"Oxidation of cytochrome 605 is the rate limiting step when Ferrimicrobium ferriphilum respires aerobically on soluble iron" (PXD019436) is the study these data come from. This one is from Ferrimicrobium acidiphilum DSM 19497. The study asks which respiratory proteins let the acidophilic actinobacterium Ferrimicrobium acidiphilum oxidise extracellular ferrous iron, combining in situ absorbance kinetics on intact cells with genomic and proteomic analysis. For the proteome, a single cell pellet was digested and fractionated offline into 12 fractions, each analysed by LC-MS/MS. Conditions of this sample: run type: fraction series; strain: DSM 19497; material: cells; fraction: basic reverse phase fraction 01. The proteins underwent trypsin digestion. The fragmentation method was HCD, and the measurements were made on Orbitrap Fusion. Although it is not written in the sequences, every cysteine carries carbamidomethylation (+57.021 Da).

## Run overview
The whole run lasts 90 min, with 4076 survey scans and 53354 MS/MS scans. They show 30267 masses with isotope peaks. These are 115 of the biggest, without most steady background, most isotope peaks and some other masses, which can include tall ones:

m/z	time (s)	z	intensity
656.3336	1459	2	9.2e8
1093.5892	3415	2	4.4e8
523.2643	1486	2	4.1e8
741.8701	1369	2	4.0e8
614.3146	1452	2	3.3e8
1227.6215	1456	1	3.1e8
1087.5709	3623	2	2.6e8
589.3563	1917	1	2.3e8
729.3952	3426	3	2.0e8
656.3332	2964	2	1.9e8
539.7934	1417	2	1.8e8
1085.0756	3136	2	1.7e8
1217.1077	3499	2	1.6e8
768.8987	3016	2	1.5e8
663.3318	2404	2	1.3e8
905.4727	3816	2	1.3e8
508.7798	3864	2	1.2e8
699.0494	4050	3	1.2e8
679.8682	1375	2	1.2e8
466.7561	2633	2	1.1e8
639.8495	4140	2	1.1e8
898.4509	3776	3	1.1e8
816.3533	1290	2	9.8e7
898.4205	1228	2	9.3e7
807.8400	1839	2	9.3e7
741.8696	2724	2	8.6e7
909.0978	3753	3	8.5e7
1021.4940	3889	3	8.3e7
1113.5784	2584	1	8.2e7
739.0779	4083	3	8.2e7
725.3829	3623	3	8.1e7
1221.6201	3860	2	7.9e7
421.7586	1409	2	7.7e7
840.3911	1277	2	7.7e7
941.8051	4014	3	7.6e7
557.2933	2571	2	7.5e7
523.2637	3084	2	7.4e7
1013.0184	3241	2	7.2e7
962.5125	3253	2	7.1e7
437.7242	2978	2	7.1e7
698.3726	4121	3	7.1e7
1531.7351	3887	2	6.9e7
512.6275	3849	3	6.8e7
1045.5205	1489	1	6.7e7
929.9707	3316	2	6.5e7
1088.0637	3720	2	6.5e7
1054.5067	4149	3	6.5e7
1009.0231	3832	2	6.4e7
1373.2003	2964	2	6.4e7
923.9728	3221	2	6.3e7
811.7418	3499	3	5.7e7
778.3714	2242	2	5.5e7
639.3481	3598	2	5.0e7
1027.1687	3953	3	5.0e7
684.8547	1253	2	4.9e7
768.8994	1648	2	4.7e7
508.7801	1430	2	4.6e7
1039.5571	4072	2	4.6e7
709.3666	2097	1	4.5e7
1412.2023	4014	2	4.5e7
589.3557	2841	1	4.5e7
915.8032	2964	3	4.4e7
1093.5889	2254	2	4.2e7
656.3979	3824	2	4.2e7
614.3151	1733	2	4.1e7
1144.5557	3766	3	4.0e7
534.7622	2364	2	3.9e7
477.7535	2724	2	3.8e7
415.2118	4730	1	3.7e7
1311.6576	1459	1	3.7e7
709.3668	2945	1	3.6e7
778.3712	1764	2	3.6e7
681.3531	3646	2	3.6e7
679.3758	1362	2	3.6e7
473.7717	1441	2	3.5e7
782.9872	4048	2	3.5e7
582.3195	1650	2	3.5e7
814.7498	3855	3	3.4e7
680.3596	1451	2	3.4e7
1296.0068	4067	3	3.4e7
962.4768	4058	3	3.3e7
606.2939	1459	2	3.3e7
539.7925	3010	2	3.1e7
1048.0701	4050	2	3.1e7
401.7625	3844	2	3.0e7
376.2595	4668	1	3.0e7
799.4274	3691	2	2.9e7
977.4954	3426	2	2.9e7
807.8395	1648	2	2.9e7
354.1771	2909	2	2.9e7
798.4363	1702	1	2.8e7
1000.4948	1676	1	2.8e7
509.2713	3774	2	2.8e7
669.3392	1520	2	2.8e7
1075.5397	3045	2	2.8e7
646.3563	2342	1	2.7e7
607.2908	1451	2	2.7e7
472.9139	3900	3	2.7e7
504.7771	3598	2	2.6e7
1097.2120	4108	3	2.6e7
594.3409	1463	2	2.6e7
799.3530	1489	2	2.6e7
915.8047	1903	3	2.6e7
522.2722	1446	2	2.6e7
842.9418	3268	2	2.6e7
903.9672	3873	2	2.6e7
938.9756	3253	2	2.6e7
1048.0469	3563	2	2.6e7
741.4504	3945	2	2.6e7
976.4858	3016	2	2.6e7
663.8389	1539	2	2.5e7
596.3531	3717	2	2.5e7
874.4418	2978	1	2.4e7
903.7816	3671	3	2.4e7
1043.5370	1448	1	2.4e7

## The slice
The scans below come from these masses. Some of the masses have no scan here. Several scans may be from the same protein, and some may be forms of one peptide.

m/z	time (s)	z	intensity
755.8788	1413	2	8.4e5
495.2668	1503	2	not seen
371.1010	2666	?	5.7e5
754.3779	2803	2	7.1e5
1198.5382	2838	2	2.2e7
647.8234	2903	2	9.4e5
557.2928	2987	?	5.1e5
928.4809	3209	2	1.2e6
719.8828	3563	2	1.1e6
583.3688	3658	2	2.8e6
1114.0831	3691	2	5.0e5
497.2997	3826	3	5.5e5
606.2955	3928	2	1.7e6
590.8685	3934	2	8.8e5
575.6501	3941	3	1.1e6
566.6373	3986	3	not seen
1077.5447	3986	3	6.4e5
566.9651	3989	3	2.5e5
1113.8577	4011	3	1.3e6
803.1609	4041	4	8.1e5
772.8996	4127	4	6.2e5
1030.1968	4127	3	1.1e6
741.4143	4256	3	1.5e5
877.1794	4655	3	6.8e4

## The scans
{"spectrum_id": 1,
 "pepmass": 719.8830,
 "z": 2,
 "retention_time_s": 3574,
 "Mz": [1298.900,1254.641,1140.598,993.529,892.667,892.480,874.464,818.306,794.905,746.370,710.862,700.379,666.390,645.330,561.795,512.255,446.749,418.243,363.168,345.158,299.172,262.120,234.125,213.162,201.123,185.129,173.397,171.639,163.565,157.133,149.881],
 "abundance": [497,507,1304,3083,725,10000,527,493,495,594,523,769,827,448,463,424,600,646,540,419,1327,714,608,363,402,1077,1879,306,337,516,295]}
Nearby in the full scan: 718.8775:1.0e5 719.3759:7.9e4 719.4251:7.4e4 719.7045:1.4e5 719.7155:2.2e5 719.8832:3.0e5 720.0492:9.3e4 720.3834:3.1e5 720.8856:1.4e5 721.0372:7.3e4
Best match: LANFTPEGFTLTK, probability 90%
Peak annotations:
157.13 → a(2)
185.13 → b(2)
234.13 → int. NF-CO
262.12 → int. NF
299.17 → b(3)
345.16 → int. NFT-H2O
363.17 → int. NFT
446.75 → y(8)++
561.80 → y(10)-H2O++
645.33 → int. PEGFTL
666.39 → y(6)
874.46 → y(8)-H2O
892.48 → y(8)
993.53 → y(9)
1140.60 → y(10)
1254.64 → y(11)

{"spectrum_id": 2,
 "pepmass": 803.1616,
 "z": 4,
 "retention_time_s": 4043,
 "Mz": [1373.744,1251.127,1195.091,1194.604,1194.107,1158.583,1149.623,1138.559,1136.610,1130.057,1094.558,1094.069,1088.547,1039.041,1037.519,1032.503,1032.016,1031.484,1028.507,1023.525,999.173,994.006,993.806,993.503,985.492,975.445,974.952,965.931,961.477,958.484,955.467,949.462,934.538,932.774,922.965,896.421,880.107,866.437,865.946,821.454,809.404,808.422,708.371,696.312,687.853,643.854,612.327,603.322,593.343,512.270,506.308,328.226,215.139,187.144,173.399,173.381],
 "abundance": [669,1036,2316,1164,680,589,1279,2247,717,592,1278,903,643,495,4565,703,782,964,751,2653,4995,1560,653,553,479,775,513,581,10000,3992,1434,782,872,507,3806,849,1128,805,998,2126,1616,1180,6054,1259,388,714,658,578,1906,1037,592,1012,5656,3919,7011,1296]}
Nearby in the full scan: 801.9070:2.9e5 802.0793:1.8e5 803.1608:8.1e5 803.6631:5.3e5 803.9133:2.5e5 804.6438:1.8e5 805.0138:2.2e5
Best match: TLIPFHNAELSAANDELSHGSALLN(+0.98)SFLAR, probability 99%
Peak annotations:
187.14 → a(2)
215.14 → b(2)
328.23 → b(3)
506.31 → y(4)
512.27 → b(9)++
593.34 → y(5)
603.32 → b(11)-H2O++
612.33 → b(11)++
643.85 → y(12)++
696.31 → int. PFHNAE
708.37 → y(6)
808.42 → y(15)++
821.45 → y(7)
865.95 → y(16)++
880.11 → y(25)+++
922.97 → y(17)++
934.54 → y(8)
949.46 → y(18)-H2O++
958.48 → y(18)++
961.48 → y(27)+++
985.49 → y(19)-NH3++
994.01 → y(19)++
999.17 → y(28)+++
1023.53 → b(9)
1028.51 → y(20)-H2O++
1037.52 → y(20)++
1094.07 → y(21)++
1130.06 → b(22)-NH3++
1136.61 → b(10)
1138.56 → b(22)++
1149.62 → y(11)
1158.58 → y(22)++
1194.11 → y(23)++
1194.60 → y(23)++ isotope
1195.09 → b(23)++
1251.13 → y(24)++
1373.74 → y(13)

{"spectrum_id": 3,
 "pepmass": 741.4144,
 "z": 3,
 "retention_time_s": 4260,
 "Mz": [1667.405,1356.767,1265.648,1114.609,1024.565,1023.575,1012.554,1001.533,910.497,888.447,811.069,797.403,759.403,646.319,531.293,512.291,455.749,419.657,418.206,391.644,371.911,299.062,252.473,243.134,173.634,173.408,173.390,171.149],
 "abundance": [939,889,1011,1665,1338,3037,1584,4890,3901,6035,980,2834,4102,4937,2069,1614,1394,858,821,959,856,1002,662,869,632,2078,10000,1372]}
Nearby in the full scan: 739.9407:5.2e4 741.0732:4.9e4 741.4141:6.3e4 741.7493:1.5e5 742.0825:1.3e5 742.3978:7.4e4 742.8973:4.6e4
Best match: VVPIGELASEILLEIDLENR, probability 90%
Peak annotations:
171.15 → a(2)
243.13 → int. EL
418.21 → y(3)
531.29 → y(4)
646.32 → y(5)
759.40 → y(6)
888.45 → y(7)
1001.53 → y(8)
1012.55 → y(18)++
1114.61 → y(9)

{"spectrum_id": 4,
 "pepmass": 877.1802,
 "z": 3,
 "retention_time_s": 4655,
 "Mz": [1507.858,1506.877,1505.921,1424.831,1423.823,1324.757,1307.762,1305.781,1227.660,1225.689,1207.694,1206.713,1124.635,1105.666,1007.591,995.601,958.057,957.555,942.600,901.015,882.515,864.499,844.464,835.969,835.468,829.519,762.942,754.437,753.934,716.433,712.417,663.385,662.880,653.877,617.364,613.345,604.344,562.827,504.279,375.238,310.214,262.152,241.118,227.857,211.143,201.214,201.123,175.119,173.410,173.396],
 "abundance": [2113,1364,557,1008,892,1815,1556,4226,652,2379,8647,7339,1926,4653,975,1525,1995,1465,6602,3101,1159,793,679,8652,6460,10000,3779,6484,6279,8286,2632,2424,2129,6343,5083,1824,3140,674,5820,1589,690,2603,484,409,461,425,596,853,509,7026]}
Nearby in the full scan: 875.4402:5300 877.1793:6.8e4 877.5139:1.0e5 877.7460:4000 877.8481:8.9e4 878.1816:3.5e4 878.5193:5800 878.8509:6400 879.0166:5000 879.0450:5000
Best match: IPVPIFQSIETVVTYLIVLELSR, probability 98%
Peak annotations:
175.12 → y(1)
201.12 → int. SI
211.14 → b(2)
262.15 → y(2)
310.21 → b(3)
375.24 → y(3)
504.28 → y(4)
617.36 → y(5)
716.43 → y(6)
829.52 → y(7)
864.50 → b(8)-H2O
882.52 → b(8)
942.60 → y(8)
995.60 → b(9)
1105.67 → y(9)
1124.64 → b(10)
1206.71 → y(10)
1225.69 → b(11)
1305.78 → y(11)
1324.76 → b(12)
1423.82 → b(13)
1424.83 → b(13) isotope
1507.86 → b(14)-NH3

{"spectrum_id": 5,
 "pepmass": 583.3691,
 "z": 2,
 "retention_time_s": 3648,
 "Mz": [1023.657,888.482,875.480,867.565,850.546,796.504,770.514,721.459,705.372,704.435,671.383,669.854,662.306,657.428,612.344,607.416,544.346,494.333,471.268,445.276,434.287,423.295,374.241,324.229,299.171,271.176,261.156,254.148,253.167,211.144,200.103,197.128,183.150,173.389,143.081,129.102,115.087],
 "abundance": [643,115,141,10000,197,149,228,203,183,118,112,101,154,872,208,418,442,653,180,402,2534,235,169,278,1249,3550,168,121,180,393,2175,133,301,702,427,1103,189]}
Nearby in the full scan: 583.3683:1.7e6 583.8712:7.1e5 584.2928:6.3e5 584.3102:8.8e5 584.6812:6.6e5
Best match: AAGVPIIVALNK, probability 99%
Peak annotations:
115.09 → a(2)
129.10 → y(1)-H2O
143.08 → b(2)
183.15 → int. PI-CO
197.13 → int. VP
200.10 → b(3)
211.14 → int. PI
254.15 → int. GVP
261.16 → y(2)
271.18 → a(4)
299.17 → b(4)
324.23 → int. PII
374.24 → y(3)
423.30 → int. VPII
434.29 → y(8)++
445.28 → y(4)
494.33 → int. PIIVA
544.35 → y(5)
607.42 → int. PIIVAL
657.43 → y(6)
721.46 → b(8)
770.51 → y(7)
850.55 → y(8)-NH3
867.57 → y(8)
1023.66 → y(10)

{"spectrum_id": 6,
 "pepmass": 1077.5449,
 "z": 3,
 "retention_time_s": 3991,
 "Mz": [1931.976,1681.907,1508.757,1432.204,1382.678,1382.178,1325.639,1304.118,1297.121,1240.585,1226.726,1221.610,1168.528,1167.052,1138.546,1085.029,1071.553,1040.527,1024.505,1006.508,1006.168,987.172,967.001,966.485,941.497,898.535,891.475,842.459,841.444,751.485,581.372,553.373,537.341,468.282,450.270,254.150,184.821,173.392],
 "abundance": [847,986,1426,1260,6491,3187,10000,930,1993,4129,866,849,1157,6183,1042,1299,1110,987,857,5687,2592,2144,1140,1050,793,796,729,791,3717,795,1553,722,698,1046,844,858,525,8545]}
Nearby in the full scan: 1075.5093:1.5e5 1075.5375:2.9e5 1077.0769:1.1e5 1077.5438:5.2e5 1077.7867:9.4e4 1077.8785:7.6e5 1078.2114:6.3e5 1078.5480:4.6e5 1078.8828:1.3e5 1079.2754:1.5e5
Best match: LTGPVLGLFGNDDSYPGPDEVNRLDEVLTK, probability 90%
Peak annotations:
254.15 → b(3)-H2O
450.27 → b(5)-H2O
468.28 → b(5)
553.37 → a(6)
581.37 → b(6)
751.49 → b(8)
841.44 → y(15)++
898.54 → b(9)
966.49 → y(17)++
1006.17 → y(28)+++
1006.51 → y(28)+++ isotope
1071.55 → parent-H2O+++
1138.55 → y(20)++
1167.05 → y(21)++
1240.59 → y(22)++
1297.12 → y(23)++
1325.64 → y(24)++
1382.18 → y(25)++
1382.68 → y(25)++ isotope
1508.76 → y(28)++
1681.91 → y(15)
1931.98 → y(17)

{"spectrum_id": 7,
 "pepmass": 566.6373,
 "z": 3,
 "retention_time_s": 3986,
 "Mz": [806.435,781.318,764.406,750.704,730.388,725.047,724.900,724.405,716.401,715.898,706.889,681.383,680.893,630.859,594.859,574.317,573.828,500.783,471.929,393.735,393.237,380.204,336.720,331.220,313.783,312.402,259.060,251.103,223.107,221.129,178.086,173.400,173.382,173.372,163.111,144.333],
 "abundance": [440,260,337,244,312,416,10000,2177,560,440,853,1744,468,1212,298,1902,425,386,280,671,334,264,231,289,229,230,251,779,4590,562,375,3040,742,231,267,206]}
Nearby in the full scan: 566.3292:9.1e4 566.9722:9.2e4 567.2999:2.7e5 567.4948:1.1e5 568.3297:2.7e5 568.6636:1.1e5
Best match: SYSTLFVDNILNRR, probability 90%
Peak annotations:
223.11 → a(2)
251.10 → b(2)
331.22 → y(2)
393.24 → y(6)++
573.83 → y(9)++
680.89 → y(11)++
715.90 → y(12)-NH3++
716.40 → y(12)-NH3++ isotope
724.41 → y(12)++

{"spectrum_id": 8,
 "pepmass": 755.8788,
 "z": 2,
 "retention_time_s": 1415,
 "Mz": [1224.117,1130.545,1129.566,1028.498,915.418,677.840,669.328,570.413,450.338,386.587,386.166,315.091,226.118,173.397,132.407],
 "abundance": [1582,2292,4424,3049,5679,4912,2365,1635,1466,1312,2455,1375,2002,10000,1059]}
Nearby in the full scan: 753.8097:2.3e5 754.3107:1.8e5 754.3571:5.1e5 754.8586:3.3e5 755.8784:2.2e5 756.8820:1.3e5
Best match: VGPQTISNSQLHTE, probability 90%
Peak annotations:
226.12 → int. PQ
386.17 → y(3)
669.33 → y(12)-NH3++
677.84 → y(12)++
915.42 → y(8)
1028.50 → y(9)
1129.57 → y(10)

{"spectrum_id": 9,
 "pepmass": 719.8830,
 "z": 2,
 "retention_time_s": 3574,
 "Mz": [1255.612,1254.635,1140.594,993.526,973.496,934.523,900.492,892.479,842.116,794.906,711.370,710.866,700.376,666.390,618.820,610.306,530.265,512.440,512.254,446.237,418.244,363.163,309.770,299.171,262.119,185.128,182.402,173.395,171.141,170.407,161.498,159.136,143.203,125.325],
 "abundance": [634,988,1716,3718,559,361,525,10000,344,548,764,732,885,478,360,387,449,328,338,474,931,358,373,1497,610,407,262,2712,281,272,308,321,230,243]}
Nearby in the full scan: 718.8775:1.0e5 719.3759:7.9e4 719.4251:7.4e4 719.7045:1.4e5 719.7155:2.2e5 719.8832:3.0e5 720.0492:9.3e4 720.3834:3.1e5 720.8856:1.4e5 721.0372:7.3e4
The same precursor as scan 1 and at about the same time. Recurring here: scan 1's b(2), b(3), y(8), y(9), y(10) and y(11).
Best match: LANFTPEGFTLTK, probability 90%
Peak annotations:
185.13 → b(2)
262.12 → int. NF
299.17 → b(3)
418.24 → a(4)
446.24 → b(4)
530.27 → b(5)-NH3
618.82 → y(11)-H2O++
711.37 → parent-NH3++
892.48 → y(8)
993.53 → y(9)
1140.59 → y(10)
1254.64 → y(11)

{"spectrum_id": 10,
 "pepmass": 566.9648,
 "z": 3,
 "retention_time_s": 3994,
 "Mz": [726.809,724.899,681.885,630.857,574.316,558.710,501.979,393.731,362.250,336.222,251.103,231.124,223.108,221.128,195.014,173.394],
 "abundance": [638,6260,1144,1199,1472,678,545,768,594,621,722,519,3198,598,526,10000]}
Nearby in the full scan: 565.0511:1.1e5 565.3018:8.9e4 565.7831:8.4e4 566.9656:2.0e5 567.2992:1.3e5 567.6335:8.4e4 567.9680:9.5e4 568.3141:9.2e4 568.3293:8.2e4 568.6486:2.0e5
Relative to scan 7, the neutral mass is about 0.98 Da heavier. Shared peaks include scan 7's b(2). Shifted by that mass, divided by the ion's charge: scan 7's y(6)++ to 393.73, y(9)++ to 574.32, y(12)++ to 724.90.
Best match: SYSTLFVDN(+0.98)ILNRR, probability 70%; or SYSTLFVDNILN(+0.98)RR, probability 20%
Peak annotations, assuming the first:
223.11 → a(2)
251.10 → b(2)
336.22 → y(5)++
393.73 → y(6)++
574.32 → y(9)++
630.86 → y(10)++
724.90 → y(12)++

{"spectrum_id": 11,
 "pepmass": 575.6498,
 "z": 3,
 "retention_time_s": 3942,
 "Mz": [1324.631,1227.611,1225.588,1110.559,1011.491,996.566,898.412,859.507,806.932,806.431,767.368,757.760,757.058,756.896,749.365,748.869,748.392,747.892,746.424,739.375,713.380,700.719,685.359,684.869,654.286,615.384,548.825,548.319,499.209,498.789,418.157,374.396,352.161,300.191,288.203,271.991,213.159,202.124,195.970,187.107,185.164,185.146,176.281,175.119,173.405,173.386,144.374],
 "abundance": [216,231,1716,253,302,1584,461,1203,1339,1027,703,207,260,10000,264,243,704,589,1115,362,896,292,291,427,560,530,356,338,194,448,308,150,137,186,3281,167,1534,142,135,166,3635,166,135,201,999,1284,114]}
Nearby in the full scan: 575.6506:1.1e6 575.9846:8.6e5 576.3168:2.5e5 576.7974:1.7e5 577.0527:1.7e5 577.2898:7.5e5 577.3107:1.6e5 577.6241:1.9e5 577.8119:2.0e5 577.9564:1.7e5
Best match: IVSGGTDVHLMLVDLR, probability 99%
Peak annotations:
175.12 → y(1)
185.16 → a(2)
187.11 → int. VS
213.16 → b(2)
288.20 → y(2)
300.19 → b(3)
352.16 → int. DVH
498.79 → y(8)++
548.32 → y(9)++
548.83 → y(9)++ isotope
615.38 → y(5)
684.87 → y(12)++
713.38 → y(13)++
746.42 → y(6)
747.89 → y(14)-H2O++
748.39 → y(14)-H2O++ isotope
756.90 → y(14)++
806.43 → y(15)++
806.93 → y(15)++ isotope
859.51 → y(7)
996.57 → y(8)
1110.56 → b(11)

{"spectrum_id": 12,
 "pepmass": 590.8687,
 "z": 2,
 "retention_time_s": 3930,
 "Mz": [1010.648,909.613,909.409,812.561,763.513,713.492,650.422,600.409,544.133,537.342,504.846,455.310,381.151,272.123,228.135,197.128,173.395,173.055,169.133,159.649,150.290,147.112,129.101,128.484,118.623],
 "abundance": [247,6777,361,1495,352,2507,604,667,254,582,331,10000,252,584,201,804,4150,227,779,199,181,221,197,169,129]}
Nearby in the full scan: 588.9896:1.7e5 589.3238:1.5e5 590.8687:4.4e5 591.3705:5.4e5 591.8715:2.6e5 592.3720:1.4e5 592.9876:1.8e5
Best match: GDVPVLNIILK, probability 99%
Peak annotations:
129.10 → y(1)-H2O
147.11 → y(1)
169.13 → int. VP-CO
173.06 → b(2)
197.13 → int. VP
228.14 → int. LN
272.12 → b(3)
455.31 → y(8)++
504.85 → y(9)++
537.34 → int. PVLNI
600.41 → y(5)
650.42 → int. PVLNII
713.49 → y(6)
812.56 → y(7)
909.61 → y(8)

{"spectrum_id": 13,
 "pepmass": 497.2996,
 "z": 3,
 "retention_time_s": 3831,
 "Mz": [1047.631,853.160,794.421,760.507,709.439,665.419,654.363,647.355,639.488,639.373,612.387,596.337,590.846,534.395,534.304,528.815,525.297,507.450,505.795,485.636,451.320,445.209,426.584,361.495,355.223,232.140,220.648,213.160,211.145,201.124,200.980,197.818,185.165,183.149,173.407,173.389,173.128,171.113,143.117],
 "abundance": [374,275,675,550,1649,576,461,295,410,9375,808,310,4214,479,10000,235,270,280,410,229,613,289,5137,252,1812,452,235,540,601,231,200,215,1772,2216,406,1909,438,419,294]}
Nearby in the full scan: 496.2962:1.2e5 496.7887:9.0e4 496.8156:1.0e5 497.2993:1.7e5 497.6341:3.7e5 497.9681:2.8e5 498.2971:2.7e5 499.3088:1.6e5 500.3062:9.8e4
Best match: LVPIGSIRPPVEGR, probability 90%
Peak annotations:
143.12 → int. IG-CO
171.11 → int. IG
173.13 → int. SI-CO
183.15 → int. PI-CO
185.17 → a(2)
201.12 → int. SI
211.15 → int. PI
213.16 → b(2)
232.14 → y(2)
426.58 → y(12)+++
505.80 → y(9)++
525.30 → y(10)-H2O++
534.30 → y(10)++
590.85 → y(11)++
639.37 → y(12)++
654.36 → y(6)

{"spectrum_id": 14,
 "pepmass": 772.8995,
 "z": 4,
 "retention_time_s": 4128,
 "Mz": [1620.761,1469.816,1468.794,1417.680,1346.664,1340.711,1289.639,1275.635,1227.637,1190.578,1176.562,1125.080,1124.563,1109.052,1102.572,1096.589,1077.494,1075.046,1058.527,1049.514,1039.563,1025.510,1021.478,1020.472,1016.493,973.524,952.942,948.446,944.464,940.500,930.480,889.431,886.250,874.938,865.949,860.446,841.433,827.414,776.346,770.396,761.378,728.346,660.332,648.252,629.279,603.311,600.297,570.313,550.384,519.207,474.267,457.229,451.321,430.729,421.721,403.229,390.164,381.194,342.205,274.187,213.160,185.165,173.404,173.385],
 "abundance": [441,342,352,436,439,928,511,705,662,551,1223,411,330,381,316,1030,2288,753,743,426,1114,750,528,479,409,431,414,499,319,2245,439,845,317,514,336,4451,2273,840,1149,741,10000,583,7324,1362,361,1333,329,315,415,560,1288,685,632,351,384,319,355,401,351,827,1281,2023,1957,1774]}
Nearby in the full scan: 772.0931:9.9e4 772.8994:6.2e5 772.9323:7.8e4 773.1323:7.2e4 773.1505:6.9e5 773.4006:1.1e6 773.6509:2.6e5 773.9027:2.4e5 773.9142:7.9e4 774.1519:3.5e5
Best match: VIEDIEAAVVGMLKPEYEEIVTGEAEVR, probability 99%
Peak annotations:
185.17 → a(2)
213.16 → b(2)
274.19 → y(2)
342.21 → b(3)
381.19 → y(7)++
390.16 → int. PEY
403.23 → y(3)
421.72 → y(8)-H2O++
430.73 → y(8)++
457.23 → b(4)
474.27 → y(4)
519.21 → int. PEYE
570.31 → b(5)
603.31 → y(5)
648.25 → int. PEYEE
660.33 → y(6)
761.38 → y(7)
770.40 → b(7)
841.43 → b(8)
860.45 → y(8)
874.94 → y(15)++
940.50 → b(9)
973.52 → y(9)
1025.51 → y(18)++
1039.56 → b(10)
1049.51 → b(19)-H2O++
1058.53 → b(19)++
1075.05 → y(19)++
1096.59 → b(11)
1102.57 → y(10)
1227.64 → b(12)
1340.71 → b(13)
1468.79 → b(14)
1620.76 → y(14)

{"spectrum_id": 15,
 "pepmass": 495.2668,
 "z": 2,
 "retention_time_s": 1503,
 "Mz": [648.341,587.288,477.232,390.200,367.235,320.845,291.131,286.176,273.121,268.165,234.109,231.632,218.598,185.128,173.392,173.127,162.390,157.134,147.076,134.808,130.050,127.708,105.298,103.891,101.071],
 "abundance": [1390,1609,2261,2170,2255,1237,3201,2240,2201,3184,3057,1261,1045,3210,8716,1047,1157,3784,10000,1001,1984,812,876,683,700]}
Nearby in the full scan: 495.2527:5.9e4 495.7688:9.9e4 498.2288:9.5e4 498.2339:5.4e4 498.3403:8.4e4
Best match: ALTVQSVGSQ, probability 99%
Peak annotations:
101.07 → imm. Q
130.05 → y(1)-NH3
147.08 → y(1)
157.13 → a(2)
185.13 → b(2)
234.11 → y(2)
268.17 → b(3)-H2O
273.12 → y(3)-H2O
286.18 → b(3)
291.13 → y(3)
367.24 → b(4)-H2O
390.20 → y(4)
477.23 → y(5)
587.29 → y(6)-H2O

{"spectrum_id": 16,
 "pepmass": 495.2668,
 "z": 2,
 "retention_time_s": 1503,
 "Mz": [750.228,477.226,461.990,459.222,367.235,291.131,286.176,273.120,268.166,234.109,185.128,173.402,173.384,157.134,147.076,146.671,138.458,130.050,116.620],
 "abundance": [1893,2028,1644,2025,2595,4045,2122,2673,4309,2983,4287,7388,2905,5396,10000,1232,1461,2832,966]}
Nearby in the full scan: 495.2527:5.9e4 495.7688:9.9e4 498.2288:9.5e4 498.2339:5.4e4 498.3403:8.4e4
The same precursor as scan 15 and at about the same time. The peaks in common include scan 15's b(2), b(3), y(1), y(2), y(3) and y(5).
Best match: ALTVQSVGSQ, probability 99%
Peak annotations:
130.05 → y(1)-NH3
147.08 → y(1)
157.13 → a(2)
185.13 → b(2)
234.11 → y(2)
268.17 → b(3)-H2O
273.12 → y(3)-H2O
286.18 → b(3)
291.13 → y(3)
367.24 → b(4)-H2O
459.22 → y(5)-H2O
477.23 → y(5)

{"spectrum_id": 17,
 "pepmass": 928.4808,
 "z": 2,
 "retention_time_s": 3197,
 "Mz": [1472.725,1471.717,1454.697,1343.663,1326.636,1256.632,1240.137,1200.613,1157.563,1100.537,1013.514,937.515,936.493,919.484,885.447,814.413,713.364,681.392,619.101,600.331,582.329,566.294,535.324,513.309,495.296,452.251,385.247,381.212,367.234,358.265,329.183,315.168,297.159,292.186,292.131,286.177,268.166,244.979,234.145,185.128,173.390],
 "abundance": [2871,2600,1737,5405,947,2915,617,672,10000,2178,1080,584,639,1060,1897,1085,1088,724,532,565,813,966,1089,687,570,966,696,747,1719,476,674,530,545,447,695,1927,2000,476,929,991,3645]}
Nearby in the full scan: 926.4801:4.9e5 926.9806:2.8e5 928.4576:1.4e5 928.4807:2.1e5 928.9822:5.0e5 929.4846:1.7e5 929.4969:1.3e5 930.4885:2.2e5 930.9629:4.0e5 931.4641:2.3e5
Relative to scan 15, this peptide measures about 866.43 Da heavier. Shared peaks include scan 15's b(2) and b(3). Moved by the same mass: scan 15's y(1) to 1013.51 (y(9) here), y(2) to 1100.54 (y(10) here), y(3) to 1157.56 (y(11) here), y(4) to 1256.63 (y(12) here), y(5) to 1343.66 (y(13) here).
Best match: ALTVQSVGSQATFNAFSK, probability 99%
Peak annotations:
185.13 → b(2)
234.15 → y(2)
268.17 → b(3)-H2O
286.18 → b(3)
297.16 → int. VQS-H2O
315.17 → int. VQS
329.18 → int. TVQ
367.23 → b(4)-H2O
381.21 → y(3)
385.25 → b(4)
452.25 → y(4)
495.30 → b(5)-H2O
513.31 → b(5)
566.29 → y(5)
582.33 → b(6)-H2O
600.33 → b(6)
681.39 → b(7)-H2O
713.36 → y(6)
814.41 → y(7)
885.45 → y(8)
919.48 → parent-H2O++
1013.51 → y(9)
1100.54 → y(10)
1157.56 → y(11)
1256.63 → y(12)
1326.64 → y(13)-NH3
1343.66 → y(13)
1454.70 → y(14)-NH3
1471.72 → y(14)
1472.73 → y(14) isotope

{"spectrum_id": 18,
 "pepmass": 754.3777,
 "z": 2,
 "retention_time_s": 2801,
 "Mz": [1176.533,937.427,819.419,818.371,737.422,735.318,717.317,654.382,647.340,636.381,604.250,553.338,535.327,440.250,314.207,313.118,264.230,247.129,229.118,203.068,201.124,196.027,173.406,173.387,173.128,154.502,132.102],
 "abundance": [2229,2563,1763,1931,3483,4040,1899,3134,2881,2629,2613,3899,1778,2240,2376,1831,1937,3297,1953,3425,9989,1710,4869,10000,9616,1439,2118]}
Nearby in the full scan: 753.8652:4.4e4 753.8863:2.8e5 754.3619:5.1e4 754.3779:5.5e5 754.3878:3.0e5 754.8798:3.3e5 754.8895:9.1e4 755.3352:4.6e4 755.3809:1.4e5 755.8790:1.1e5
Best match: unidentified

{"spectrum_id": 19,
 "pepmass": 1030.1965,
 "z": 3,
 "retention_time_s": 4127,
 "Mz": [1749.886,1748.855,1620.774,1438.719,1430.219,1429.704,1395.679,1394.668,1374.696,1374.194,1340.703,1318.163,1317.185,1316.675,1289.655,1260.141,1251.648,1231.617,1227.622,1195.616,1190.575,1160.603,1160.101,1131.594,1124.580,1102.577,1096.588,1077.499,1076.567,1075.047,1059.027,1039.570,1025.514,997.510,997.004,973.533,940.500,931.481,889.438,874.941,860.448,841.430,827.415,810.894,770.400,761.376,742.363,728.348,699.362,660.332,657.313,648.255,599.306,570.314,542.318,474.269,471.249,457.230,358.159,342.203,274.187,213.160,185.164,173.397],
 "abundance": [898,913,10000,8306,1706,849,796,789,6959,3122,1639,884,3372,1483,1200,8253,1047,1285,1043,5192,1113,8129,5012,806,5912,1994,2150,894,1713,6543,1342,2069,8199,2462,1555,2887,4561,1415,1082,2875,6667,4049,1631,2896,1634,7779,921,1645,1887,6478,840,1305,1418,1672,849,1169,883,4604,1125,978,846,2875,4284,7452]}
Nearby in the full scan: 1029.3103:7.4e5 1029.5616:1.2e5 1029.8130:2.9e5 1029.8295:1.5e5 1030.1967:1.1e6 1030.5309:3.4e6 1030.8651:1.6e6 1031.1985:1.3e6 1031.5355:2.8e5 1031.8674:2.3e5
The same neutral mass as scan 14, in a different charge state and at about the same time. Shared peaks include scan 14's y(7), y(8), y(9), y(10), y(14), y(15)++, y(18)++ and y(19)++.
Best match: VIEDIEAAVVGMLKPEYEEIVTGEAEVR, probability 99%
Peak annotations:
185.16 → a(2)
213.16 → b(2)
274.19 → y(2)
342.20 → b(3)
358.16 → int. IED
457.23 → b(4)
471.25 → int. IEDI
474.27 → y(4)
542.32 → a(5)
570.31 → b(5)
648.26 → int. PEYEE
660.33 → y(6)
699.36 → b(6)
761.38 → y(7)
770.40 → b(7)
810.89 → y(14)++
841.43 → b(8)
860.45 → y(8)
874.94 → y(15)++
931.48 → y(16)++
940.50 → b(9)
973.53 → y(9)
997.00 → y(17)++
997.51 → y(17)++ isotope
1025.51 → y(18)++
1039.57 → b(10)
1075.05 → y(19)++
1096.59 → b(11)
1102.58 → y(10)
1124.58 → y(20)++
1160.10 → y(21)++
1160.60 → y(21)++ isotope
1195.62 → y(22)++
1227.62 → b(12)
1231.62 → y(11)
1260.14 → y(23)++
1316.68 → y(24)++
1317.19 → y(24)++ isotope
1340.70 → b(13)
1374.19 → y(25)++
1374.70 → y(25)++ isotope
1394.67 → y(12)
1395.68 → y(12) isotope
1429.70 → y(26)-H2O++
1438.72 → y(26)++
1620.77 → y(14)
1748.86 → y(15)

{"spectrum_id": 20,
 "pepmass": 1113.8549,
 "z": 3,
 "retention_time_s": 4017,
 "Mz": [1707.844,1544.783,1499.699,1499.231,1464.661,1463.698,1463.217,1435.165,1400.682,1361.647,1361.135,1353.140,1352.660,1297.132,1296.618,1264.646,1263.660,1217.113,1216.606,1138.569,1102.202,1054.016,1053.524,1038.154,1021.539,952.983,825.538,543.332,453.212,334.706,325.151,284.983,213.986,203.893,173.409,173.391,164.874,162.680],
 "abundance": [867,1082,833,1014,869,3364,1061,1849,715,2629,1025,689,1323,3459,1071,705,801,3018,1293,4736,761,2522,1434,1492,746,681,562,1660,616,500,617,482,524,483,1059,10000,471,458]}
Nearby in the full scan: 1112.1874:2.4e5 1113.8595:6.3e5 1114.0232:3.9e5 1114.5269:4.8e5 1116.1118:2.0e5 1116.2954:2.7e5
Best match: EVNAGFECGVGLSDFQ(+0.98)DLHAGDLIETFELR, probability 40%
Peak annotations:
325.15 → b(3)-H2O
453.21 → b(5)-H2O
952.98 → y(16)++
1054.02 → y(18)++
1217.11 → y(22)++
1263.66 → y(11)
1297.13 → y(23)++
1352.66 → y(24)-H2O++
1353.14 → y(24)-NH3++
1361.65 → y(24)++
1435.17 → y(25)++
1463.70 → y(26)++
1499.23 → y(27)++

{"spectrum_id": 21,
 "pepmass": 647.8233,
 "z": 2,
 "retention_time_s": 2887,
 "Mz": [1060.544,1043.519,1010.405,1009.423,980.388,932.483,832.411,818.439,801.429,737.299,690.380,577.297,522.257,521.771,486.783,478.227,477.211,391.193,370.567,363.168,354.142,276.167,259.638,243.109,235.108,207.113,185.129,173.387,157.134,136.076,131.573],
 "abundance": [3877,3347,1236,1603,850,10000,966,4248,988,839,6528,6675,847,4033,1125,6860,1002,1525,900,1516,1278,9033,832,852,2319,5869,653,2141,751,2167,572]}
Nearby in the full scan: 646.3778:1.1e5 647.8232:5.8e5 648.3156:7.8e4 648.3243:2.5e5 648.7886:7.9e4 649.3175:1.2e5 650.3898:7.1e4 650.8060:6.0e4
Best match: AYQNQLVSDTR, probability 99%
Peak annotations:
136.08 → imm. Y
207.11 → a(2)
235.11 → b(2)
243.11 → int. QN
276.17 → y(2)
363.17 → b(3)
391.19 → y(3)
477.21 → b(4)
478.23 → y(4)
521.77 → y(9)-H2O++
522.26 → y(9)-NH3++
577.30 → y(5)
690.38 → y(6)
818.44 → y(7)
932.48 → y(8)
1043.52 → y(9)-NH3
1060.54 → y(9)

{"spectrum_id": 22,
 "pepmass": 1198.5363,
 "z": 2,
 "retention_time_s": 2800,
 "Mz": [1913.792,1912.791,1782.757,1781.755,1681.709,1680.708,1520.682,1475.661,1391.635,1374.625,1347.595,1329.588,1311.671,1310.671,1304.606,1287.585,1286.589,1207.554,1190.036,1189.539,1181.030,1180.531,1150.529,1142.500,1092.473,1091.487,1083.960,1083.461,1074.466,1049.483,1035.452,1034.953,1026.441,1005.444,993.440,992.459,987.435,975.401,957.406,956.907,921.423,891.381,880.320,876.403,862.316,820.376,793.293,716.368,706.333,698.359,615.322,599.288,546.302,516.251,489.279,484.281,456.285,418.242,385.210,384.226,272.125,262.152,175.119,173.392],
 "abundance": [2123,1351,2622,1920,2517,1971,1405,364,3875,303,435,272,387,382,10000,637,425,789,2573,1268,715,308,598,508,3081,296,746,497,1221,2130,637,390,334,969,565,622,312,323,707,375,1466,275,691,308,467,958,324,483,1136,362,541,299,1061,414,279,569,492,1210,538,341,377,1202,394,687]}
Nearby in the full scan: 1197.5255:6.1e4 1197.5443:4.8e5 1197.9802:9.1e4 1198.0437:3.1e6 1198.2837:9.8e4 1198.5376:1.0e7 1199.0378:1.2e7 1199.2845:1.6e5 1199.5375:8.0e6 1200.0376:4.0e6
Best match: unknown

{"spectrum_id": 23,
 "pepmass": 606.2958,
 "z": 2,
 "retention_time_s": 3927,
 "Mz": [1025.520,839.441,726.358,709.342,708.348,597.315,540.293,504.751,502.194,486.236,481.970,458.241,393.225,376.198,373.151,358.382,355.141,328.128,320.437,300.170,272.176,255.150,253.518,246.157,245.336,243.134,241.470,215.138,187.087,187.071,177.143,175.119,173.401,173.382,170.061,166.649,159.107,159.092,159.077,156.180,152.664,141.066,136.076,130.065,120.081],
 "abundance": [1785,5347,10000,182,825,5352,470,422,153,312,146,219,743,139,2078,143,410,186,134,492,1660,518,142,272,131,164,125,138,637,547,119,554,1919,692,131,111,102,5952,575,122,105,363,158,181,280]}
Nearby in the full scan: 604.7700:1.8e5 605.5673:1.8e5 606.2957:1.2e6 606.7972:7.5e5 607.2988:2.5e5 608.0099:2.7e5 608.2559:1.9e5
Best match: GEWIEGFFAR, probability 99%
Peak annotations:
120.08 → imm. F
159.08 → a(2)
159.09 → imm. W
175.12 → y(1)
187.07 → b(2)
215.14 → int. IE-CO
243.13 → int. IE
246.16 → y(2)
272.18 → int. WI-CO
300.17 → int. WI
355.14 → b(3)-H2O
373.15 → b(3)
376.20 → y(3)-NH3
393.23 → y(3)
458.24 → a(4)
486.24 → b(4)
504.75 → y(8)-NH3++
540.29 → y(4)
597.32 → y(5)
708.35 → y(6)-H2O
726.36 → y(6)
839.44 → y(7)
1025.52 → y(8)

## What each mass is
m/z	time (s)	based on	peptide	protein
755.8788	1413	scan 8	VGPQTISNSQLHTE	prsA
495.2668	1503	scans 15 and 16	ALTVQSVGSQ	prsA
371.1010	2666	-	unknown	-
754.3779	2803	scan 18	unknown	-
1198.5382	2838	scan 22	unknown	-
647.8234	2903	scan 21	AYQNQLVSDTR	prsA
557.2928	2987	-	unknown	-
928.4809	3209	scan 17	ALTVQSVGSQATFNAFSK	prsA
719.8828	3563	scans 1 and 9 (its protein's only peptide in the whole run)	LANFTPEGFTLTK	nikA (rests on one peptide)
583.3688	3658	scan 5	AAGVPIIVALNK	infB
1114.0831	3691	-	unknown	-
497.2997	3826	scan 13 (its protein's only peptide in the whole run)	LVPIGSIRPPVEGR	ilvH (rests on one peptide)
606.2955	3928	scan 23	GEWIEGFFAR	clcD2
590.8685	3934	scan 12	GDVPVLNIILK	infB
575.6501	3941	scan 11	IVSGGTDVHLMLVDLR	glyA
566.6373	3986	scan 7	SYSTLFVDNILNRR	prsA
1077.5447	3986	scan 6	LTGPVLGLFGNDDSYPGPDEVNRLDEVLTK	clcD2
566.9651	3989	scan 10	SYSTLFVDN(+0.98)ILNRR (site uncertain)	prsA
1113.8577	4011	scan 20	EVNAGFECGVGLSDFQ(+0.98)DLHAGDLIETFELR (only a guess)	infB, if the peptide is right
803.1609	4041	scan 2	TLIPFHNAELSAANDELSHGSALLN(+0.98)SFLAR	prsA
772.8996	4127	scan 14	VIEDIEAAVVGMLKPEYEEIVTGEAEVR	infB
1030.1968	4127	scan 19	VIEDIEAAVVGMLKPEYEEIVTGEAEVR	infB
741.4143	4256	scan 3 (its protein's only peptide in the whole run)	VVPIGELASEILLEIDLENR	Uncharacterized protein (A0A0D8FQH0) (rests on one peptide)
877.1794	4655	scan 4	IPVPIFQSIETVVTYLIVLELSR	lgt

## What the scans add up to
- Scans 2, 7, 8, 10, 15, 16, 17 and 21: 6 peptides of Foldase protein PrsA (prsA, A0A0D8FUV8). These scans cover residues 29-42, 70-83, 110-138 and 264-293 of its 339 residues.
- Scans 5, 12, 14 and 19: 3 peptides of Translation initiation factor IF-2 (infB, A0A0D8FYI4). These scans cover residues 515-526, 715-725 and 805-832 of its 919 residues. Scan 20 may belong here too.
- Scans 6 and 23: 2 peptides of Carboxymethylenebutenolidase (clcD2, A0A0D8FRK6). These scans cover residues 18-27 and 172-201 of its 248 residues.